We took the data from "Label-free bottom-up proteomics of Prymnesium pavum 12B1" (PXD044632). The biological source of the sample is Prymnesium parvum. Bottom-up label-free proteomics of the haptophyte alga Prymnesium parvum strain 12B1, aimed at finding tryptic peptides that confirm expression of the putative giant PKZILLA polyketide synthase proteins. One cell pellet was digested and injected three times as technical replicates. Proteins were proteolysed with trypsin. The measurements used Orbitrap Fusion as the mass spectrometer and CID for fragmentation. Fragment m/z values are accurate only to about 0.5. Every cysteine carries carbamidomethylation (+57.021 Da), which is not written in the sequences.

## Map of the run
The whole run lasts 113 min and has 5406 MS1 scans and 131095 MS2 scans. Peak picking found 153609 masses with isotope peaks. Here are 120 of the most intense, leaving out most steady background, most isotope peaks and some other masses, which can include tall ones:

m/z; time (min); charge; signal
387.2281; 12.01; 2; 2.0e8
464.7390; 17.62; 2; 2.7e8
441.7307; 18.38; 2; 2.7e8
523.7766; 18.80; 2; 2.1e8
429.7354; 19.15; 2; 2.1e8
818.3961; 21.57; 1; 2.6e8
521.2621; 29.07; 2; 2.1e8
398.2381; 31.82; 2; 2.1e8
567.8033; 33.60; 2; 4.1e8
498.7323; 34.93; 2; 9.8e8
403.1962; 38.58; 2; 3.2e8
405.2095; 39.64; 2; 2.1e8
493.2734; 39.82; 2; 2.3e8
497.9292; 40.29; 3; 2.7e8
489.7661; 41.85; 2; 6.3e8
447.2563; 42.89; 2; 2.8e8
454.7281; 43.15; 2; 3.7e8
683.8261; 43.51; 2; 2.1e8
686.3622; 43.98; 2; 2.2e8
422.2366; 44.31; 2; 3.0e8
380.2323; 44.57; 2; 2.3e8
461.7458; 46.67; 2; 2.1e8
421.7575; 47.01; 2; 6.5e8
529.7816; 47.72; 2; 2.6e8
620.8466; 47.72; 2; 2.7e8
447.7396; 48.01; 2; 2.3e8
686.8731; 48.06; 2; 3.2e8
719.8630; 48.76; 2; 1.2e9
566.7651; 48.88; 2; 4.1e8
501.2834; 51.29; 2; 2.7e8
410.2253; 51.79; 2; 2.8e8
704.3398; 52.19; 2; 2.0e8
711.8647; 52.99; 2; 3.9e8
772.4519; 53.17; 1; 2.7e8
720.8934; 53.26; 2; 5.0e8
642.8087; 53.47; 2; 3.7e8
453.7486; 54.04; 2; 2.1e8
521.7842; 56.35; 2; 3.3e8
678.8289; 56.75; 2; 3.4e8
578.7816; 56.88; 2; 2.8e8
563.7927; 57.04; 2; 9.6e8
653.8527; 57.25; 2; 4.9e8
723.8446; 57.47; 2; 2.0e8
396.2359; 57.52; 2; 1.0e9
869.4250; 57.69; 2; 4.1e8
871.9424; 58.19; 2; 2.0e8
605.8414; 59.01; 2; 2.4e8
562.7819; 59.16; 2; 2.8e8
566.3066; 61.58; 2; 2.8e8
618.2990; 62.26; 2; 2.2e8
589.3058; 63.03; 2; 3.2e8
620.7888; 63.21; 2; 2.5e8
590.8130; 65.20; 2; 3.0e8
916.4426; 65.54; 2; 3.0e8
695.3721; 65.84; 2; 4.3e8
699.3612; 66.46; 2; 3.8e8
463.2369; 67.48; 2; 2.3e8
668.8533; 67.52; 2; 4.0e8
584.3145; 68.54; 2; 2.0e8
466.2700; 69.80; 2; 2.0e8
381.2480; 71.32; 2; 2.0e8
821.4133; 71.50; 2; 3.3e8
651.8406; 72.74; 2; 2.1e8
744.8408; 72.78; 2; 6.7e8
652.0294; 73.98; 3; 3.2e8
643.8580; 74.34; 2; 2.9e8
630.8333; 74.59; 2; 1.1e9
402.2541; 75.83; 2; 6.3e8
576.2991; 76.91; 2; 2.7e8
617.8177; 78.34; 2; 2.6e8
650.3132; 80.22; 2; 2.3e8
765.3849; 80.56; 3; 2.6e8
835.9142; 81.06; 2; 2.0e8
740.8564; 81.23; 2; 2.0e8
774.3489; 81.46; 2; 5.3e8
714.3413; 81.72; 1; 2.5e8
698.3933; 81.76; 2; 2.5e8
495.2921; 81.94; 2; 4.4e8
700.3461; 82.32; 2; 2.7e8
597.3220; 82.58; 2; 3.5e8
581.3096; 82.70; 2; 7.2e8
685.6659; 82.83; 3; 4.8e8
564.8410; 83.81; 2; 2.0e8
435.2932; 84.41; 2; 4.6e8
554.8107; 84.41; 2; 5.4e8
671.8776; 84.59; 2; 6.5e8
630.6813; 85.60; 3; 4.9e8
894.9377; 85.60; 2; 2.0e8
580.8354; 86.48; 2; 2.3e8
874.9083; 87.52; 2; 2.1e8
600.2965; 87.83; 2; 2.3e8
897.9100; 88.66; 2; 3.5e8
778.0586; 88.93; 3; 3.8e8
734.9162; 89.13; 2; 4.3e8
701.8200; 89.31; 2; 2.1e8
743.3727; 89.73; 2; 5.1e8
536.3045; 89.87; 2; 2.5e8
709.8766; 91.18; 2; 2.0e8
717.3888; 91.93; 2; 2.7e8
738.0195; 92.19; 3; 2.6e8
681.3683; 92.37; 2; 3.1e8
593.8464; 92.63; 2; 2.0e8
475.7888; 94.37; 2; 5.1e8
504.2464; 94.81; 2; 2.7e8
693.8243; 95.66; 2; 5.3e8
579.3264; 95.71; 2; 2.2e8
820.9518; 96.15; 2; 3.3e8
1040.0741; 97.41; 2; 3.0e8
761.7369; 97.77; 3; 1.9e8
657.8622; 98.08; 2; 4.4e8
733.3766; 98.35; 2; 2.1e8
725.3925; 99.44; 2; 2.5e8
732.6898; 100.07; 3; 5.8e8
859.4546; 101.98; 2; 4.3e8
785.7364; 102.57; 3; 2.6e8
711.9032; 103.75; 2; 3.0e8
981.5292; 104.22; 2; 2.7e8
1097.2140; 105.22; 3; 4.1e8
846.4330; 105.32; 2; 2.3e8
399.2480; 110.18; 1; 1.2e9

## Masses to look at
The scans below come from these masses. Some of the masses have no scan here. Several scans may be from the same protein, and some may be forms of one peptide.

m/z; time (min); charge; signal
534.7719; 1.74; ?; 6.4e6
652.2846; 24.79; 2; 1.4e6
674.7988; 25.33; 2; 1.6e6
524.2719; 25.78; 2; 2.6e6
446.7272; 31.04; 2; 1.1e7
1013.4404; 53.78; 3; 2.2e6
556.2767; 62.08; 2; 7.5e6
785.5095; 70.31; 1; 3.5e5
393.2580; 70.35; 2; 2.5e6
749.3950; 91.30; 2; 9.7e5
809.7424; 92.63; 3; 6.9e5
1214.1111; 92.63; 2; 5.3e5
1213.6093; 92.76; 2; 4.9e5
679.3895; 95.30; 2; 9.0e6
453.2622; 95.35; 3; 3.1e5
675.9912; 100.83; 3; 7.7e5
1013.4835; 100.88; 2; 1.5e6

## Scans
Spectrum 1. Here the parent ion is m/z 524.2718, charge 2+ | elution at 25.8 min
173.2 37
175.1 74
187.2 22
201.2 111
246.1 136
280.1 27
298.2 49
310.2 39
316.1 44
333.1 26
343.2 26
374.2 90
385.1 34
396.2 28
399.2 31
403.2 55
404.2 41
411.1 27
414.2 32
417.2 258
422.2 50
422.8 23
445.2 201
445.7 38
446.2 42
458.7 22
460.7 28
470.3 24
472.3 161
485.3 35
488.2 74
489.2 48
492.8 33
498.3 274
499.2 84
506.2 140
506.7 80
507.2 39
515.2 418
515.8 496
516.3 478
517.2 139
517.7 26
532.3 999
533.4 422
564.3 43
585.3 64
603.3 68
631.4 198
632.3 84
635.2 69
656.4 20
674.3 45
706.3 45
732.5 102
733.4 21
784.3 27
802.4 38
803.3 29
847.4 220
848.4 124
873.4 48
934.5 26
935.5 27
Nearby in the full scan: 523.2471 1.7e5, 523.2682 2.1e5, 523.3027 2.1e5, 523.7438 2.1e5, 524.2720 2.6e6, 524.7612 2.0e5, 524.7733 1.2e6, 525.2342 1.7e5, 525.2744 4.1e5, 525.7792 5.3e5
Interpreted peaks: 175.1 = y1 +R; 246.1 = y2 +A; 374.2 = y3 +Q; 445.2 = y4 +A; 532.3 = y5 +S; 631.4 = y6 +V; 732.5 = y7 +T; 847.4 = y8 +D; 934.5 = y9 +S; 201.2 = b2 +LS; 316.1 = b3 +D; 417.2 = b4 +T; 516.3 = b5 +V; 603.3 = b6 +S; 674.3 = b7 +A; 802.4 = b8 +Q; 873.4 = b9 +A; 298.2 = b3-H2O; 399.2 = b4-H2O; 498.3 = b5-H2O; 585.3 = b6-H2O; 656.4 = b7-H2O; 784.3 = b8-H2O; 173.2 = a2; 515.8 = precursor-H2O 2+; 499.2 = b5-H2O isotope; 517.2 = b5 isotope; 533.4 = y5 isotope; 632.3 = y6 isotope; 733.4 = y7 isotope; 848.4 = y8 isotope
Proposed sequence: LSDTVSAQAR
P(correct): 0.99
Runners-up: n/a
From: Uncharacterized protein (AB1Y20_010063, A0AB34K7U1)

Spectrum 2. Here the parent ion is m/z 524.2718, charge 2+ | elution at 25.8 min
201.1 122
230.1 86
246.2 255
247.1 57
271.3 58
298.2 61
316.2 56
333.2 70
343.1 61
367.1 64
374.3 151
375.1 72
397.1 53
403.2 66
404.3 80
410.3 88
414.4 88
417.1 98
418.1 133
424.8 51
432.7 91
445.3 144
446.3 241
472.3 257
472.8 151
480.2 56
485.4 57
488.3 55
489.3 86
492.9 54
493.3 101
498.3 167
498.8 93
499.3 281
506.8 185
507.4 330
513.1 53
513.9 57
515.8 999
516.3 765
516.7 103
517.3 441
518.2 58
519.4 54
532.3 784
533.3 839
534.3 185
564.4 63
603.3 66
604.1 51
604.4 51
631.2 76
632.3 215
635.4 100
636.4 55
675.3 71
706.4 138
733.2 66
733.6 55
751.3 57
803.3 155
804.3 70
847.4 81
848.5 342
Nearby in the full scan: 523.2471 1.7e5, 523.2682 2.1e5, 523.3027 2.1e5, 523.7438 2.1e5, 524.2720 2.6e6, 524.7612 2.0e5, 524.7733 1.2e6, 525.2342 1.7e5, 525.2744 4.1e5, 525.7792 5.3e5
The same precursor as scan 1 and at about the same time. The peaks in common include that scan's b4, b5, b6, y2, y3, y4, y5 and y8.
Interpreted peaks: 246.2 = y2 +AR; 374.3 = y3 +Q; 445.3 = y4 +A; 532.3 = y5 +S; 847.4 = y8 +DTV; 201.1 = b2 +LS; 417.1 = b4 +DT; 516.3 = b5 +V; 603.3 = b6 +S; 298.2 = b3-H2O; 498.3 = b5-H2O; 488.3 = a5
Proposed sequence: LSDTVSAQAR
P(correct): 0.99
Runners-up: n/a
From: Uncharacterized protein (AB1Y20_010063, A0AB34K7U1)

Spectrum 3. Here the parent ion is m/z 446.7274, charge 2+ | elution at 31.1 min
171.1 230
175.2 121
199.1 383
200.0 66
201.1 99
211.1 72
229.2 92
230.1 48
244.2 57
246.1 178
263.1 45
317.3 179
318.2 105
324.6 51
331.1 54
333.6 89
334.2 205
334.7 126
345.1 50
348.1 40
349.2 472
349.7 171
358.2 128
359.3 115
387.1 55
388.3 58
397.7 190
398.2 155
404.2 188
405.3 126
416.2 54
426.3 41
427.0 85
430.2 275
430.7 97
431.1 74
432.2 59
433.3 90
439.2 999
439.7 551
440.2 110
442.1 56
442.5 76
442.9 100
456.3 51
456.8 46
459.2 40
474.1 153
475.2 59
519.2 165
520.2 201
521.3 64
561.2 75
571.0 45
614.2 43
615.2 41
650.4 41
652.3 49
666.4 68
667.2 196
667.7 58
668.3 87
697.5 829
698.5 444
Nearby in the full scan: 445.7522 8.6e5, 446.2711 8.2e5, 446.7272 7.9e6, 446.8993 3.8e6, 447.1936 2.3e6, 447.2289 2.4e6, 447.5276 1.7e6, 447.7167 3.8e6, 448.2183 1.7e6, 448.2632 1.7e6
Interpreted peaks: nothing assigned
Proposed sequence: no confident match

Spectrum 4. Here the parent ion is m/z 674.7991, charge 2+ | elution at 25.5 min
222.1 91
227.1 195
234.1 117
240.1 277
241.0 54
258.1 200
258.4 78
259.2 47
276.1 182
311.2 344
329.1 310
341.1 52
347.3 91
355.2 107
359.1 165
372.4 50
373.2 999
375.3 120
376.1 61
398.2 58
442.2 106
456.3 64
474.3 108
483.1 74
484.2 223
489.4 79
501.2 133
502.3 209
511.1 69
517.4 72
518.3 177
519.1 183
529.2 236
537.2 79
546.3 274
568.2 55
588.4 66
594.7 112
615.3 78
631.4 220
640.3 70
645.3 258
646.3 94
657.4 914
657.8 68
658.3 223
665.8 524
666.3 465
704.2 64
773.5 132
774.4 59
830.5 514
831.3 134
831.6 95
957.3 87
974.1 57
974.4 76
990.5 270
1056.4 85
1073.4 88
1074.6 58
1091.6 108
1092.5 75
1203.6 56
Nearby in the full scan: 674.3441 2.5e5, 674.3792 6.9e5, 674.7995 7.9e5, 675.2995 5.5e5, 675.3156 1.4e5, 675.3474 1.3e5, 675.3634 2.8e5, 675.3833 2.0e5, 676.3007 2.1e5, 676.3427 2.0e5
Interpreted peaks: 276.1 = y2 +EK; 375.3 = y3 +V; 474.3 = y4 +V; 588.4 = y5 +N; 645.3 = y6 +G; 773.5 = y8 +GA; 830.5 = y9 +G; 990.5 = y10 +C; 1091.6 = y11 +T; 546.3 = y11 2+; 594.7 = y12 2+ +P; 258.1 = b2 +CP; 359.1 = b3 +T; 519.1 = b4 +C; 704.2 = b7 +GGA; 974.4 = b10 +GNV; 1073.4 = b11 +V; 456.3 = y4-H2O; 240.1 = b2-H2O; 341.1 = b3-H2O; 501.2 = b4-H2O; 615.3 = b6-H2O; 957.3 = b10-NH3; 1056.4 = b11-NH3; 665.8 = precursor-H2O 2+; 646.3 = y6 isotope; 774.4 = y8 isotope; 831.3 = y9 isotope; 1092.5 = y11 isotope
Proposed sequence: CPTCGGAGNVVEK
P(correct): 0.99
Runners-up: n/a
From: Uncharacterized protein (AB1Y20_017101, A0AB34IBE3)

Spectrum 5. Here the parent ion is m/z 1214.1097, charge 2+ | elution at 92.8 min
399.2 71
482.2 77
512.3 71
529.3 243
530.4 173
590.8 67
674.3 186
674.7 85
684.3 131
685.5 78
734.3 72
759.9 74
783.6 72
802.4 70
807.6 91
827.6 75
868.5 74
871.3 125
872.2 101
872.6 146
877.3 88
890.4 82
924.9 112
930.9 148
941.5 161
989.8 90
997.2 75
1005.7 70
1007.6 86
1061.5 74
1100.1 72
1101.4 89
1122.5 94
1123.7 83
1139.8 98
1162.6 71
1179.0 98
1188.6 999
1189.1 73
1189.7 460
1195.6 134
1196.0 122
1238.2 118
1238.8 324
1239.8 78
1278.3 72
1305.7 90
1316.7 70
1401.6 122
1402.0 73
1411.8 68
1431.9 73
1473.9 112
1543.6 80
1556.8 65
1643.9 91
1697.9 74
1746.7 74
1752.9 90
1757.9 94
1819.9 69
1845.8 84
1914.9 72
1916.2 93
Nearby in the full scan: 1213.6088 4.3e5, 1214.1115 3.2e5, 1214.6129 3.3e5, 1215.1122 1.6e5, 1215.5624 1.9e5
Interpreted peaks: 674.3 = y6; 802.4 = y7 +Q; 1188.6 = y11; 1401.6 = y13 +NV; 1643.9 = y15 +EL; 1914.9 = y18 +GDV; 512.3 = b5; 684.3 = b7 +GD; 783.6 = b8 +V; 1238.8 = b12; 1752.9 = b17; 1007.6 = b10-H2O; 1122.5 = b11-NH3; 1239.8 = b12 isotope
Proposed sequence: VPTVDGDVELNVPMGTQPSTTIR picked at isotope +1
P(correct): 0.90
Runners-up: n/a
From: Uncharacterized protein (AB1Y20_017101, A0AB34IBE3)

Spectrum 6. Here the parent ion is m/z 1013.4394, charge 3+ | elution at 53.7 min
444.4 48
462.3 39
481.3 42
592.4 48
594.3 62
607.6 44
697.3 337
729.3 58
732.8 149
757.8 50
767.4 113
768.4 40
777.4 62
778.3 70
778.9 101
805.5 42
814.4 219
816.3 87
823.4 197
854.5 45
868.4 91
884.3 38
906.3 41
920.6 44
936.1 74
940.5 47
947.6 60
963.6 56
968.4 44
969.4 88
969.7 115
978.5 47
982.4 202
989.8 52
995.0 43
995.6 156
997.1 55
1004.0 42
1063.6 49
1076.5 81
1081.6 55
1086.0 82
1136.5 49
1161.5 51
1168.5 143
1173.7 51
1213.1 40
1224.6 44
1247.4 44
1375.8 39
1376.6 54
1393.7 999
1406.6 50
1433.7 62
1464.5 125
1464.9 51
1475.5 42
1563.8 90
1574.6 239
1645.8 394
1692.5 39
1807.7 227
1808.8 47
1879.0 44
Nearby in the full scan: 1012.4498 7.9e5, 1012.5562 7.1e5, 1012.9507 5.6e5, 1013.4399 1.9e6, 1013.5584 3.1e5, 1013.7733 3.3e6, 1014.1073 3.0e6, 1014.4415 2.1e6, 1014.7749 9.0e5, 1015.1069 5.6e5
Interpreted peaks: 767.4 = y7; 868.4 = y8 +T; 982.4 = y9 +N; 1081.6 = y10 +V; 1168.5 = y11 +S; 1393.7 = y14 +PGA; 697.3 = y14 2+; 1464.5 = y15 +A; 732.8 = y15 2+; 1563.8 = y16 +V; 854.5 = y18 2+ +SG; 594.3 = b5; 1574.6 = b15; 1645.8 = b16 +A; 823.4 = b16 2+; 1086.0 = b22 2+; 1136.5 = b23 2+ +T; 1375.8 = b27 2+; 1376.6 = y14-NH3; 995.6 = b9-H2O; 778.9 = b15-H2O 2+; 814.4 = b16-H2O 2+; 768.4 = y7 isotope
Proposed sequence: ITHLETCGTCTGSGVAPGASVNTCGTCGGR
P(correct): 0.90
Runners-up: n/a
From: Uncharacterized protein (AB1Y20_017101, A0AB34IBE3)

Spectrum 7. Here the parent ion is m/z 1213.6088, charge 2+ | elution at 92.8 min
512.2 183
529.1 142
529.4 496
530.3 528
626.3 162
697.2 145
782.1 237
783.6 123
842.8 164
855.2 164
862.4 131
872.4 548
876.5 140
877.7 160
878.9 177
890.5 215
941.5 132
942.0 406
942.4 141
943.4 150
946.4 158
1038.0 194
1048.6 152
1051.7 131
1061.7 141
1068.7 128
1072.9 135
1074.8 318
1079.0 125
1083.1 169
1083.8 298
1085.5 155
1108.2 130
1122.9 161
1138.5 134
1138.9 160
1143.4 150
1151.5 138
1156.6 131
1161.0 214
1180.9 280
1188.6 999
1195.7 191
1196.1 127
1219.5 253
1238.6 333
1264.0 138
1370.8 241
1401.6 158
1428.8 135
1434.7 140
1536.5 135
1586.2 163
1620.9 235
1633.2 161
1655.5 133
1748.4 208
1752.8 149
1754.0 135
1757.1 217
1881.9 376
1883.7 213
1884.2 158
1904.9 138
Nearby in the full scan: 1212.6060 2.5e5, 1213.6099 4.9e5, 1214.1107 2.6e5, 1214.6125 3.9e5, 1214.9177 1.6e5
Interpreted peaks: 1188.6 = y11; 1401.6 = y13 +NV; 872.4 = y16 2+ +VEL; 512.2 = b5; 783.6 = b8 +GDV; 1238.6 = b12; 1752.8 = b17; 943.4 = y9-NH3; 1754.0 = b17 isotope
Proposed sequence: VPTVDGDVELNVPMGTQPSTTIR
P(correct): 0.55
Runners-up: n/a
From: Uncharacterized protein (AB1Y20_017101, A0AB34IBE3), if the peptide is right

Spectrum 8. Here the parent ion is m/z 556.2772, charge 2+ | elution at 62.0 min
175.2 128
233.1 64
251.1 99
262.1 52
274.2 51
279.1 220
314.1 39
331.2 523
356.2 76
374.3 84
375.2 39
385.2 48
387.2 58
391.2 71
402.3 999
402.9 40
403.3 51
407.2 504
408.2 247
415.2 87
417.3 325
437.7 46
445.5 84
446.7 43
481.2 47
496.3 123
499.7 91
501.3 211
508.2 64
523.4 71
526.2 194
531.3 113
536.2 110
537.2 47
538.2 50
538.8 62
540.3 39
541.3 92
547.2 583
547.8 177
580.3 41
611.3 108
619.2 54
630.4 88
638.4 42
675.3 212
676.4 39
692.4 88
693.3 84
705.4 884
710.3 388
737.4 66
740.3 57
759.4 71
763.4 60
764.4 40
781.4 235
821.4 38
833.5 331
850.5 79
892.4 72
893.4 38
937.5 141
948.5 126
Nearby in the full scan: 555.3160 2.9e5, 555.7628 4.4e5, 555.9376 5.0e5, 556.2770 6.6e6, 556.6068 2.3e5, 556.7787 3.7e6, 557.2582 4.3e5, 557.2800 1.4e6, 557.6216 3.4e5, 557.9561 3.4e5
Interpreted peaks: 175.2 = y1 +R; 274.2 = y2 +V; 331.2 = y3 +G; 402.3 = y4 +A; 501.3 = y5 +V; 705.4 = y7 +FG; 833.5 = y8 +Q; 417.3 = y8 2+; 948.5 = y9 +D; 279.1 = b2 +YD; 407.2 = b3 +Q; 611.3 = b5 +FG; 710.3 = b6 +V; 781.4 = b7 +A; 937.5 = b9 +GV; 314.1 = y3-NH3; 385.2 = y4-NH3; 541.3 = y6-NH3; 536.2 = b4-H2O; 692.4 = b6-H2O; 763.4 = b7-H2O; 821.4 = b8-NH3; 251.1 = a2; 526.2 = a4; 547.2 = precursor-H2O 2+
Proposed sequence: YDQFGVAGVR
P(correct): 0.99
Runners-up: n/a
From: Uncharacterized protein (AB1Y20_017101, A0AB34IBE3)

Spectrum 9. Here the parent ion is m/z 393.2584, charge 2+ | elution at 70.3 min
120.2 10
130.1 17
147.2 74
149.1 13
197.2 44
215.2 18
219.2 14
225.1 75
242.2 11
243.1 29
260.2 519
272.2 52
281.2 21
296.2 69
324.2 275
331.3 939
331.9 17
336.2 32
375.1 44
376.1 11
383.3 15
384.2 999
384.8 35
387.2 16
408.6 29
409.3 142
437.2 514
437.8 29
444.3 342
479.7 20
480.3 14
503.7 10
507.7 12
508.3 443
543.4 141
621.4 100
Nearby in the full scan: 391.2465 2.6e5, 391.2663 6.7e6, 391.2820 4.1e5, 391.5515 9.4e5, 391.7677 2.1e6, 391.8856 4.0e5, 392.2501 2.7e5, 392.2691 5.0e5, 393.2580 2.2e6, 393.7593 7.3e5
Interpreted peaks: 147.2 = y1 +K; 260.2 = y2 +L; 331.3 = y3 +A; 444.3 = y4 +L; 543.4 = y5 +V; 272.2 = y5 2+; 243.1 = b2 +EL; 225.1 = b2-H2O; 324.2 = b3-H2O; 437.2 = b4-H2O; 508.3 = b5-H2O; 621.4 = b6-H2O; 384.2 = precursor-H2O 2+
Proposed sequence: ELVLALK
P(correct): 0.99
Runners-up: n/a
From: Uncharacterized protein (AB1Y20_017101, A0AB34IBE3)

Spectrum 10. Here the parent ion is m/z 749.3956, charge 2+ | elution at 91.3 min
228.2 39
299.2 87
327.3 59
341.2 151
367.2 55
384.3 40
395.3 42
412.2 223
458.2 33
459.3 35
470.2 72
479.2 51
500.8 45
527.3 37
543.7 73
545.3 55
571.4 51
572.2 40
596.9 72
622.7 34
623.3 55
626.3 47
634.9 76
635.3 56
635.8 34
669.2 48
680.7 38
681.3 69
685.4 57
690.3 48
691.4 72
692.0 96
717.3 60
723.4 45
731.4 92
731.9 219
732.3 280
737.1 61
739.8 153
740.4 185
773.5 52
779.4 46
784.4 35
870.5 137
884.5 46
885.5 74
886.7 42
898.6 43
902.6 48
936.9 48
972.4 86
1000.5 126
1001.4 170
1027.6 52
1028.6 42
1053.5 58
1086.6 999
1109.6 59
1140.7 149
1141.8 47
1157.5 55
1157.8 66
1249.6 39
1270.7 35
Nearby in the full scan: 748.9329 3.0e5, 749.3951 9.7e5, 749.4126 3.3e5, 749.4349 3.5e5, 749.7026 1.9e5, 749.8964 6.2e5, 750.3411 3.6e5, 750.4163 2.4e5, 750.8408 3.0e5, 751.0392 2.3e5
Interpreted peaks: 545.3 = y5; 773.5 = y7 +DL; 902.6 = y8 +E; 1086.6 = y10 +PS; 1157.5 = y11 +A; 1270.7 = y12 +L; 228.2 = b2 +LN; 341.2 = b3 +L; 412.2 = b4 +A; 527.3 = y5-H2O; 884.5 = y8-H2O; 885.5 = y8-NH3; 972.4 = y9-NH3; 1140.7 = y11-NH3; 395.3 = b4-NH3; 384.3 = a4; 740.4 = precursor-H2O 2+; 1141.8 = y11-NH3 isotope
Proposed sequence: LNLAPSEDLDAALR
P(correct): 0.90
Runners-up: n/a
From: Probable beta-glucosidase G (AB1Y20_004537, A0AB34IZE3)

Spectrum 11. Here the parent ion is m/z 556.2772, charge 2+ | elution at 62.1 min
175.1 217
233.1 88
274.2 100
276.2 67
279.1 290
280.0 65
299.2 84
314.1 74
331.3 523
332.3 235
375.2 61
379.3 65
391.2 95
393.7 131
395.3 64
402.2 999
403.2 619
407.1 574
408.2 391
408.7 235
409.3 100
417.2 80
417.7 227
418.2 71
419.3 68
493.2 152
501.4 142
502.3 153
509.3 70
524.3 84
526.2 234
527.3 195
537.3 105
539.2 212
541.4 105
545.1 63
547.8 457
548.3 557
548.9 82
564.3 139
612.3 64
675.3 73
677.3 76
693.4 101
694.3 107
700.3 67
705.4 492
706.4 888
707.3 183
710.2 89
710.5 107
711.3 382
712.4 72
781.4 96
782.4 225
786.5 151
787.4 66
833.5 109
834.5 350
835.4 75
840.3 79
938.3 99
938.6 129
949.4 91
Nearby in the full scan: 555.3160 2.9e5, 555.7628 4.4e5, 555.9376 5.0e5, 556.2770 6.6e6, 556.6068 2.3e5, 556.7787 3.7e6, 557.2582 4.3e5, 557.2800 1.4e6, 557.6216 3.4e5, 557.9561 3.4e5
The same precursor as scan 8 and at about the same time. The peaks in common include that scan's y1, y2, y3, y4, y5, y7, y8 and y8 2+.
Interpreted peaks: 175.1 = y1 +R; 274.2 = y2 +V; 331.3 = y3 +G; 402.2 = y4 +A; 501.4 = y5 +V; 705.4 = y7 +FG; 833.5 = y8 +Q; 417.2 = y8 2+; 279.1 = b2 +YD; 407.1 = b3 +Q; 710.2 = b6 +FGV; 781.4 = b7 +A; 314.1 = y3-NH3; 541.4 = y6-NH3; 537.3 = b4-NH3; 693.4 = b6-NH3; 379.3 = a3; 526.2 = a4; 547.8 = precursor-H2O 2+
Proposed sequence: YDQFGVAGVR
P(correct): 0.99
Runners-up: n/a
From: Uncharacterized protein (AB1Y20_017101, A0AB34IBE3)

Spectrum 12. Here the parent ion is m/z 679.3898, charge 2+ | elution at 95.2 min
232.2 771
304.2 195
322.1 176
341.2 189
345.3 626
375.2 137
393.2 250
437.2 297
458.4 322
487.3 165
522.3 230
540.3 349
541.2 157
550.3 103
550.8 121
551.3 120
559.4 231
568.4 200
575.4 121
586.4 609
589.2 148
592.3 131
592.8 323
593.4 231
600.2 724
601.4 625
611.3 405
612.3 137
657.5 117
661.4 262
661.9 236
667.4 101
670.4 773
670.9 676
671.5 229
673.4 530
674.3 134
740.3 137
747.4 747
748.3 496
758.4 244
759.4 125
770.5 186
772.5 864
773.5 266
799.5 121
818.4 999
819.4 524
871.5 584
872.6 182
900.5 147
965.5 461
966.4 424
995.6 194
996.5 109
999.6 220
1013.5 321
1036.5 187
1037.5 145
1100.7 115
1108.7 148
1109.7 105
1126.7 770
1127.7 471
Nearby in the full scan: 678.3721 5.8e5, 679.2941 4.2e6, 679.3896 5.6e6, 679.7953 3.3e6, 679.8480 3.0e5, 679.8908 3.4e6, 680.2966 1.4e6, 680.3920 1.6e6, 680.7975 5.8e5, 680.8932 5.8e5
Interpreted peaks: 232.2 = y2 +GR; 345.3 = y3 +L; 458.4 = y4 +I; 559.4 = y5 +T; 673.4 = y6 +N; 772.5 = y7 +V; 871.5 = y8 +V; 999.6 = y9 +Q; 1100.7 = y10 +T; 487.3 = b5; 586.4 = b6 +V; 799.5 = b8 +VN; 900.5 = b9 +T; 1013.5 = b10 +I; 1126.7 = b11 +L; 341.2 = b4-H2O; 568.4 = b6-H2O; 667.4 = b7-H2O; 995.6 = b10-H2O; 1108.7 = b11-H2O; 670.4 = precursor-H2O 2+; 674.3 = y6 isotope; 773.5 = y7 isotope; 872.6 = y8 isotope; 1127.7 = b11 isotope
Proposed sequence: GVTTQVVNTILGR
P(correct): 0.99
Runners-up: n/a
From: Uncharacterized protein (AB1Y20_017101, A0AB34IBE3)

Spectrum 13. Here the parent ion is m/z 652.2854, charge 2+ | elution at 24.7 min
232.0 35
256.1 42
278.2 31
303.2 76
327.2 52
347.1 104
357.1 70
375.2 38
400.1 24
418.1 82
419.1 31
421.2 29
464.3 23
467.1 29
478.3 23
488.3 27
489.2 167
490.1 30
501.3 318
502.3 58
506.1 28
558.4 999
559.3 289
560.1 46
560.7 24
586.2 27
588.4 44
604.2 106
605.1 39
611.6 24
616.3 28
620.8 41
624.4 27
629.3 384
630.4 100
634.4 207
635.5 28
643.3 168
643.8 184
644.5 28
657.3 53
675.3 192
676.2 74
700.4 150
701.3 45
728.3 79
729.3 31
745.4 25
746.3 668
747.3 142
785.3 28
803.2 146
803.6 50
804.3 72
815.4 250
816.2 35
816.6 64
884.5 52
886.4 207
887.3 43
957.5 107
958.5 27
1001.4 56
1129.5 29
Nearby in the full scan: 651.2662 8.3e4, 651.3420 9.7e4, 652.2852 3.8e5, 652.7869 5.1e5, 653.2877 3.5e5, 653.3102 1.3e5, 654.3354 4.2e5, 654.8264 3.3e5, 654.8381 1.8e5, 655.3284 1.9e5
Interpreted peaks: 303.2 = y3 +GAR; 501.3 = y5 +PT; 558.4 = y6 +G; 629.3 = y7 +A; 700.4 = y8 +A; 815.4 = y9 +D; 886.4 = y10 +A; 957.5 = y11 +A; 347.1 = b3 +DAC; 418.1 = b4 +A; 489.2 = b5 +A; 604.2 = b6 +D; 675.3 = b7 +A; 746.3 = b8 +A; 803.2 = b9 +G; 1001.4 = b11 +PT; 1129.5 = b13 +GA; 400.1 = b4-H2O; 586.2 = b6-H2O; 657.3 = b7-H2O; 728.3 = b8-H2O; 785.3 = b9-H2O; 643.3 = precursor-H2O 2+; 419.1 = b4 isotope; 490.1 = b5 isotope; 502.3 = y5 isotope; 559.3 = y6 isotope; 605.1 = b6 isotope; 630.4 = y7 isotope; 676.2 = b7 isotope; 701.3 = y8 isotope; 729.3 = b8-H2O isotope; 747.3 = b8 isotope; 816.2 = y9 isotope; 887.3 = y10 isotope; 958.5 = y11 isotope
Proposed sequence: DACAADAAGPTGAR
P(correct): 0.99
Runners-up: n/a
From: Uncharacterized protein (AB1Y20_010063, A0AB34K7U1)

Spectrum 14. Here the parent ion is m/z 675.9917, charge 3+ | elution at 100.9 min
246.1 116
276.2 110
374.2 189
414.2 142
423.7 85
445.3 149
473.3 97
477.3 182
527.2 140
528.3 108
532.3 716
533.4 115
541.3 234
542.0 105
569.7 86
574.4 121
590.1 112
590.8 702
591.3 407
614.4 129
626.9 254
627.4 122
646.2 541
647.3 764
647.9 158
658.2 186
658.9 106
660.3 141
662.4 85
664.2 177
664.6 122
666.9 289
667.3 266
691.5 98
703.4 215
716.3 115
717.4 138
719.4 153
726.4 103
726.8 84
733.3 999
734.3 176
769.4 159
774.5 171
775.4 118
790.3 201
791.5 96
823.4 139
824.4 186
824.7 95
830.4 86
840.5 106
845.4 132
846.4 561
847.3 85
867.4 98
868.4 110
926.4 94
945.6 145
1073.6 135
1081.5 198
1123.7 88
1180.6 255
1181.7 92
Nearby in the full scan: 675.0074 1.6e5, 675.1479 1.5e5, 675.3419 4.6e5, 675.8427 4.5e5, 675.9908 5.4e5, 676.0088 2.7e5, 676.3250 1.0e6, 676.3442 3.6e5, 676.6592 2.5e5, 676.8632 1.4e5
Interpreted peaks: 532.3 = y4; 646.2 = y5 +N; 733.3 = y6 +S; 846.4 = y7 +L; 423.7 = y7 2+; 945.6 = y8 +V; 473.3 = y8 2+; 1073.6 = y9 +Q; 276.2 = b2 +FQ; 719.4 = b6; 790.3 = b7 +A; 477.3 = b8 2+ +Y; 1081.5 = b9 +Q; 541.3 = b9 2+; 1180.6 = b10 +V; 590.8 = b10 2+; 647.3 = b11 2+ +L; 926.4 = b16 2+; 716.3 = y6-NH3; 533.4 = y4 isotope; 734.3 = y6 isotope; 791.5 = b7 isotope; 847.3 = y7 isotope; 1181.7 = b10 isotope
Proposed sequence: FQSINEAYQVLSNPEMR
P(correct): 0.99
Runners-up: n/a
From: Uncharacterized protein (AB1Y20_017101, A0AB34IBE3)

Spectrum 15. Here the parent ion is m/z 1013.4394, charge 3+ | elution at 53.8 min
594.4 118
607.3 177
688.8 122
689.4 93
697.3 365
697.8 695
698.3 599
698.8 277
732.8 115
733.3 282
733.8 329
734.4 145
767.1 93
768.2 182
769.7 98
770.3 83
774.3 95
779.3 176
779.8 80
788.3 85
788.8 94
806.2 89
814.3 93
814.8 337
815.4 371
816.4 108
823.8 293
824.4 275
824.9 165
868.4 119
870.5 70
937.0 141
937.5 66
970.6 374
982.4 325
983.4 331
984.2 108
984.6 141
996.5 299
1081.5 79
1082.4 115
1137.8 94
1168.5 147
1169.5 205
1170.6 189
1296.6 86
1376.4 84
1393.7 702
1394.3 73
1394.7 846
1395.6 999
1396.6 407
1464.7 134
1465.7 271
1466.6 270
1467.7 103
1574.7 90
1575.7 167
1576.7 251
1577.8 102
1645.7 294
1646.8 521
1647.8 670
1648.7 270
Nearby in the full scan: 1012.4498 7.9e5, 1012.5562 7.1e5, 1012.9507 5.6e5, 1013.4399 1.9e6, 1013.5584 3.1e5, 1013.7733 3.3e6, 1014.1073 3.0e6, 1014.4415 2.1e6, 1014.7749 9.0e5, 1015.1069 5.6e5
The same precursor as scan 6 and at about the same time. Shared peaks include that scan's y8, y9, y10, y11, y14, y14 2+, y15 and y15 2+.
Interpreted peaks: 607.3 = y6; 767.1 = y7 +C; 868.4 = y8 +T; 982.4 = y9 +N; 1081.5 = y10 +V; 1168.5 = y11 +S; 1296.6 = y13 +GA; 1393.7 = y14 +P; 697.3 = y14 2+; 1464.7 = y15 +A; 733.3 = y15 2+; 594.4 = b5; 1574.7 = b15; 788.3 = b15 2+; 1645.7 = b16 +A; 823.8 = b16 2+; 970.6 = b20-H2O 2+
Proposed sequence: ITHLETCGTCTGSGVAPGASVNTCGTCGGR
P(correct): 0.90
Runners-up: n/a
From: Uncharacterized protein (AB1Y20_017101, A0AB34IBE3)

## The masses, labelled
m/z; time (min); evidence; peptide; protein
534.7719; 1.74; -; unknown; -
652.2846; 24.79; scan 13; DACAADAAGPTGAR; Uncharacterized protein (A0AB34K7U1)
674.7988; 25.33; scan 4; CPTCGGAGNVVEK; Uncharacterized protein (A0AB34IBE3)
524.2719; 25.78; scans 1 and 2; LSDTVSAQAR; Uncharacterized protein (A0AB34K7U1)
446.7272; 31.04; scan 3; unknown; -
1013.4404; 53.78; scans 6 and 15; ITHLETCGTCTGSGVAPGASVNTCGTCGGR; Uncharacterized protein (A0AB34IBE3)
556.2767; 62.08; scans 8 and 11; YDQFGVAGVR; Uncharacterized protein (A0AB34IBE3)
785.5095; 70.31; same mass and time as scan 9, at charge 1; ELVLALK; Uncharacterized protein (A0AB34IBE3)
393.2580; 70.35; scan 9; ELVLALK; Uncharacterized protein (A0AB34IBE3)
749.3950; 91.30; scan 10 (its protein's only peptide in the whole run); LNLAPSEDLDAALR; Probable beta-glucosidase G (A0AB34IZE3) (rests on one peptide)
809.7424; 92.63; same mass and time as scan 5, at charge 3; VPTVDGDVELNVPMGTQPSTTIR picked at isotope +1; Uncharacterized protein (A0AB34IBE3)
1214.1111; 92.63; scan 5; VPTVDGDVELNVPMGTQPSTTIR picked at isotope +1; Uncharacterized protein (A0AB34IBE3)
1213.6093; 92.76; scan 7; VPTVDGDVELNVPMGTQPSTTIR (uncertain); Uncharacterized protein (A0AB34IBE3), if the peptide is right
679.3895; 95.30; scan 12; GVTTQVVNTILGR; Uncharacterized protein (A0AB34IBE3)
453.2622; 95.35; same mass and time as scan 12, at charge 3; GVTTQVVNTILGR; Uncharacterized protein (A0AB34IBE3)
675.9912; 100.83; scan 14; FQSINEAYQVLSNPEMR; Uncharacterized protein (A0AB34IBE3)
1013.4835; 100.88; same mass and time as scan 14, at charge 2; FQSINEAYQVLSNPEMR; Uncharacterized protein (A0AB34IBE3)

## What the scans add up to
- Scans 1, 2 and 13: 2 peptides of Uncharacterized protein (AB1Y20_010063, A0AB34K7U1). These scans cover residues 35-44 and 68-81 of its 572 residues.
- Scans 4, 5, 6, 8, 9, 11, 12, 14 and 15: 7 peptides of Uncharacterized protein (AB1Y20_017101, A0AB34IBE3). These scans cover residues 105-121, 124-133, 198-240, 247-259, 346-368 and 404-410 of its 414 residues. Scan 7 may belong here too.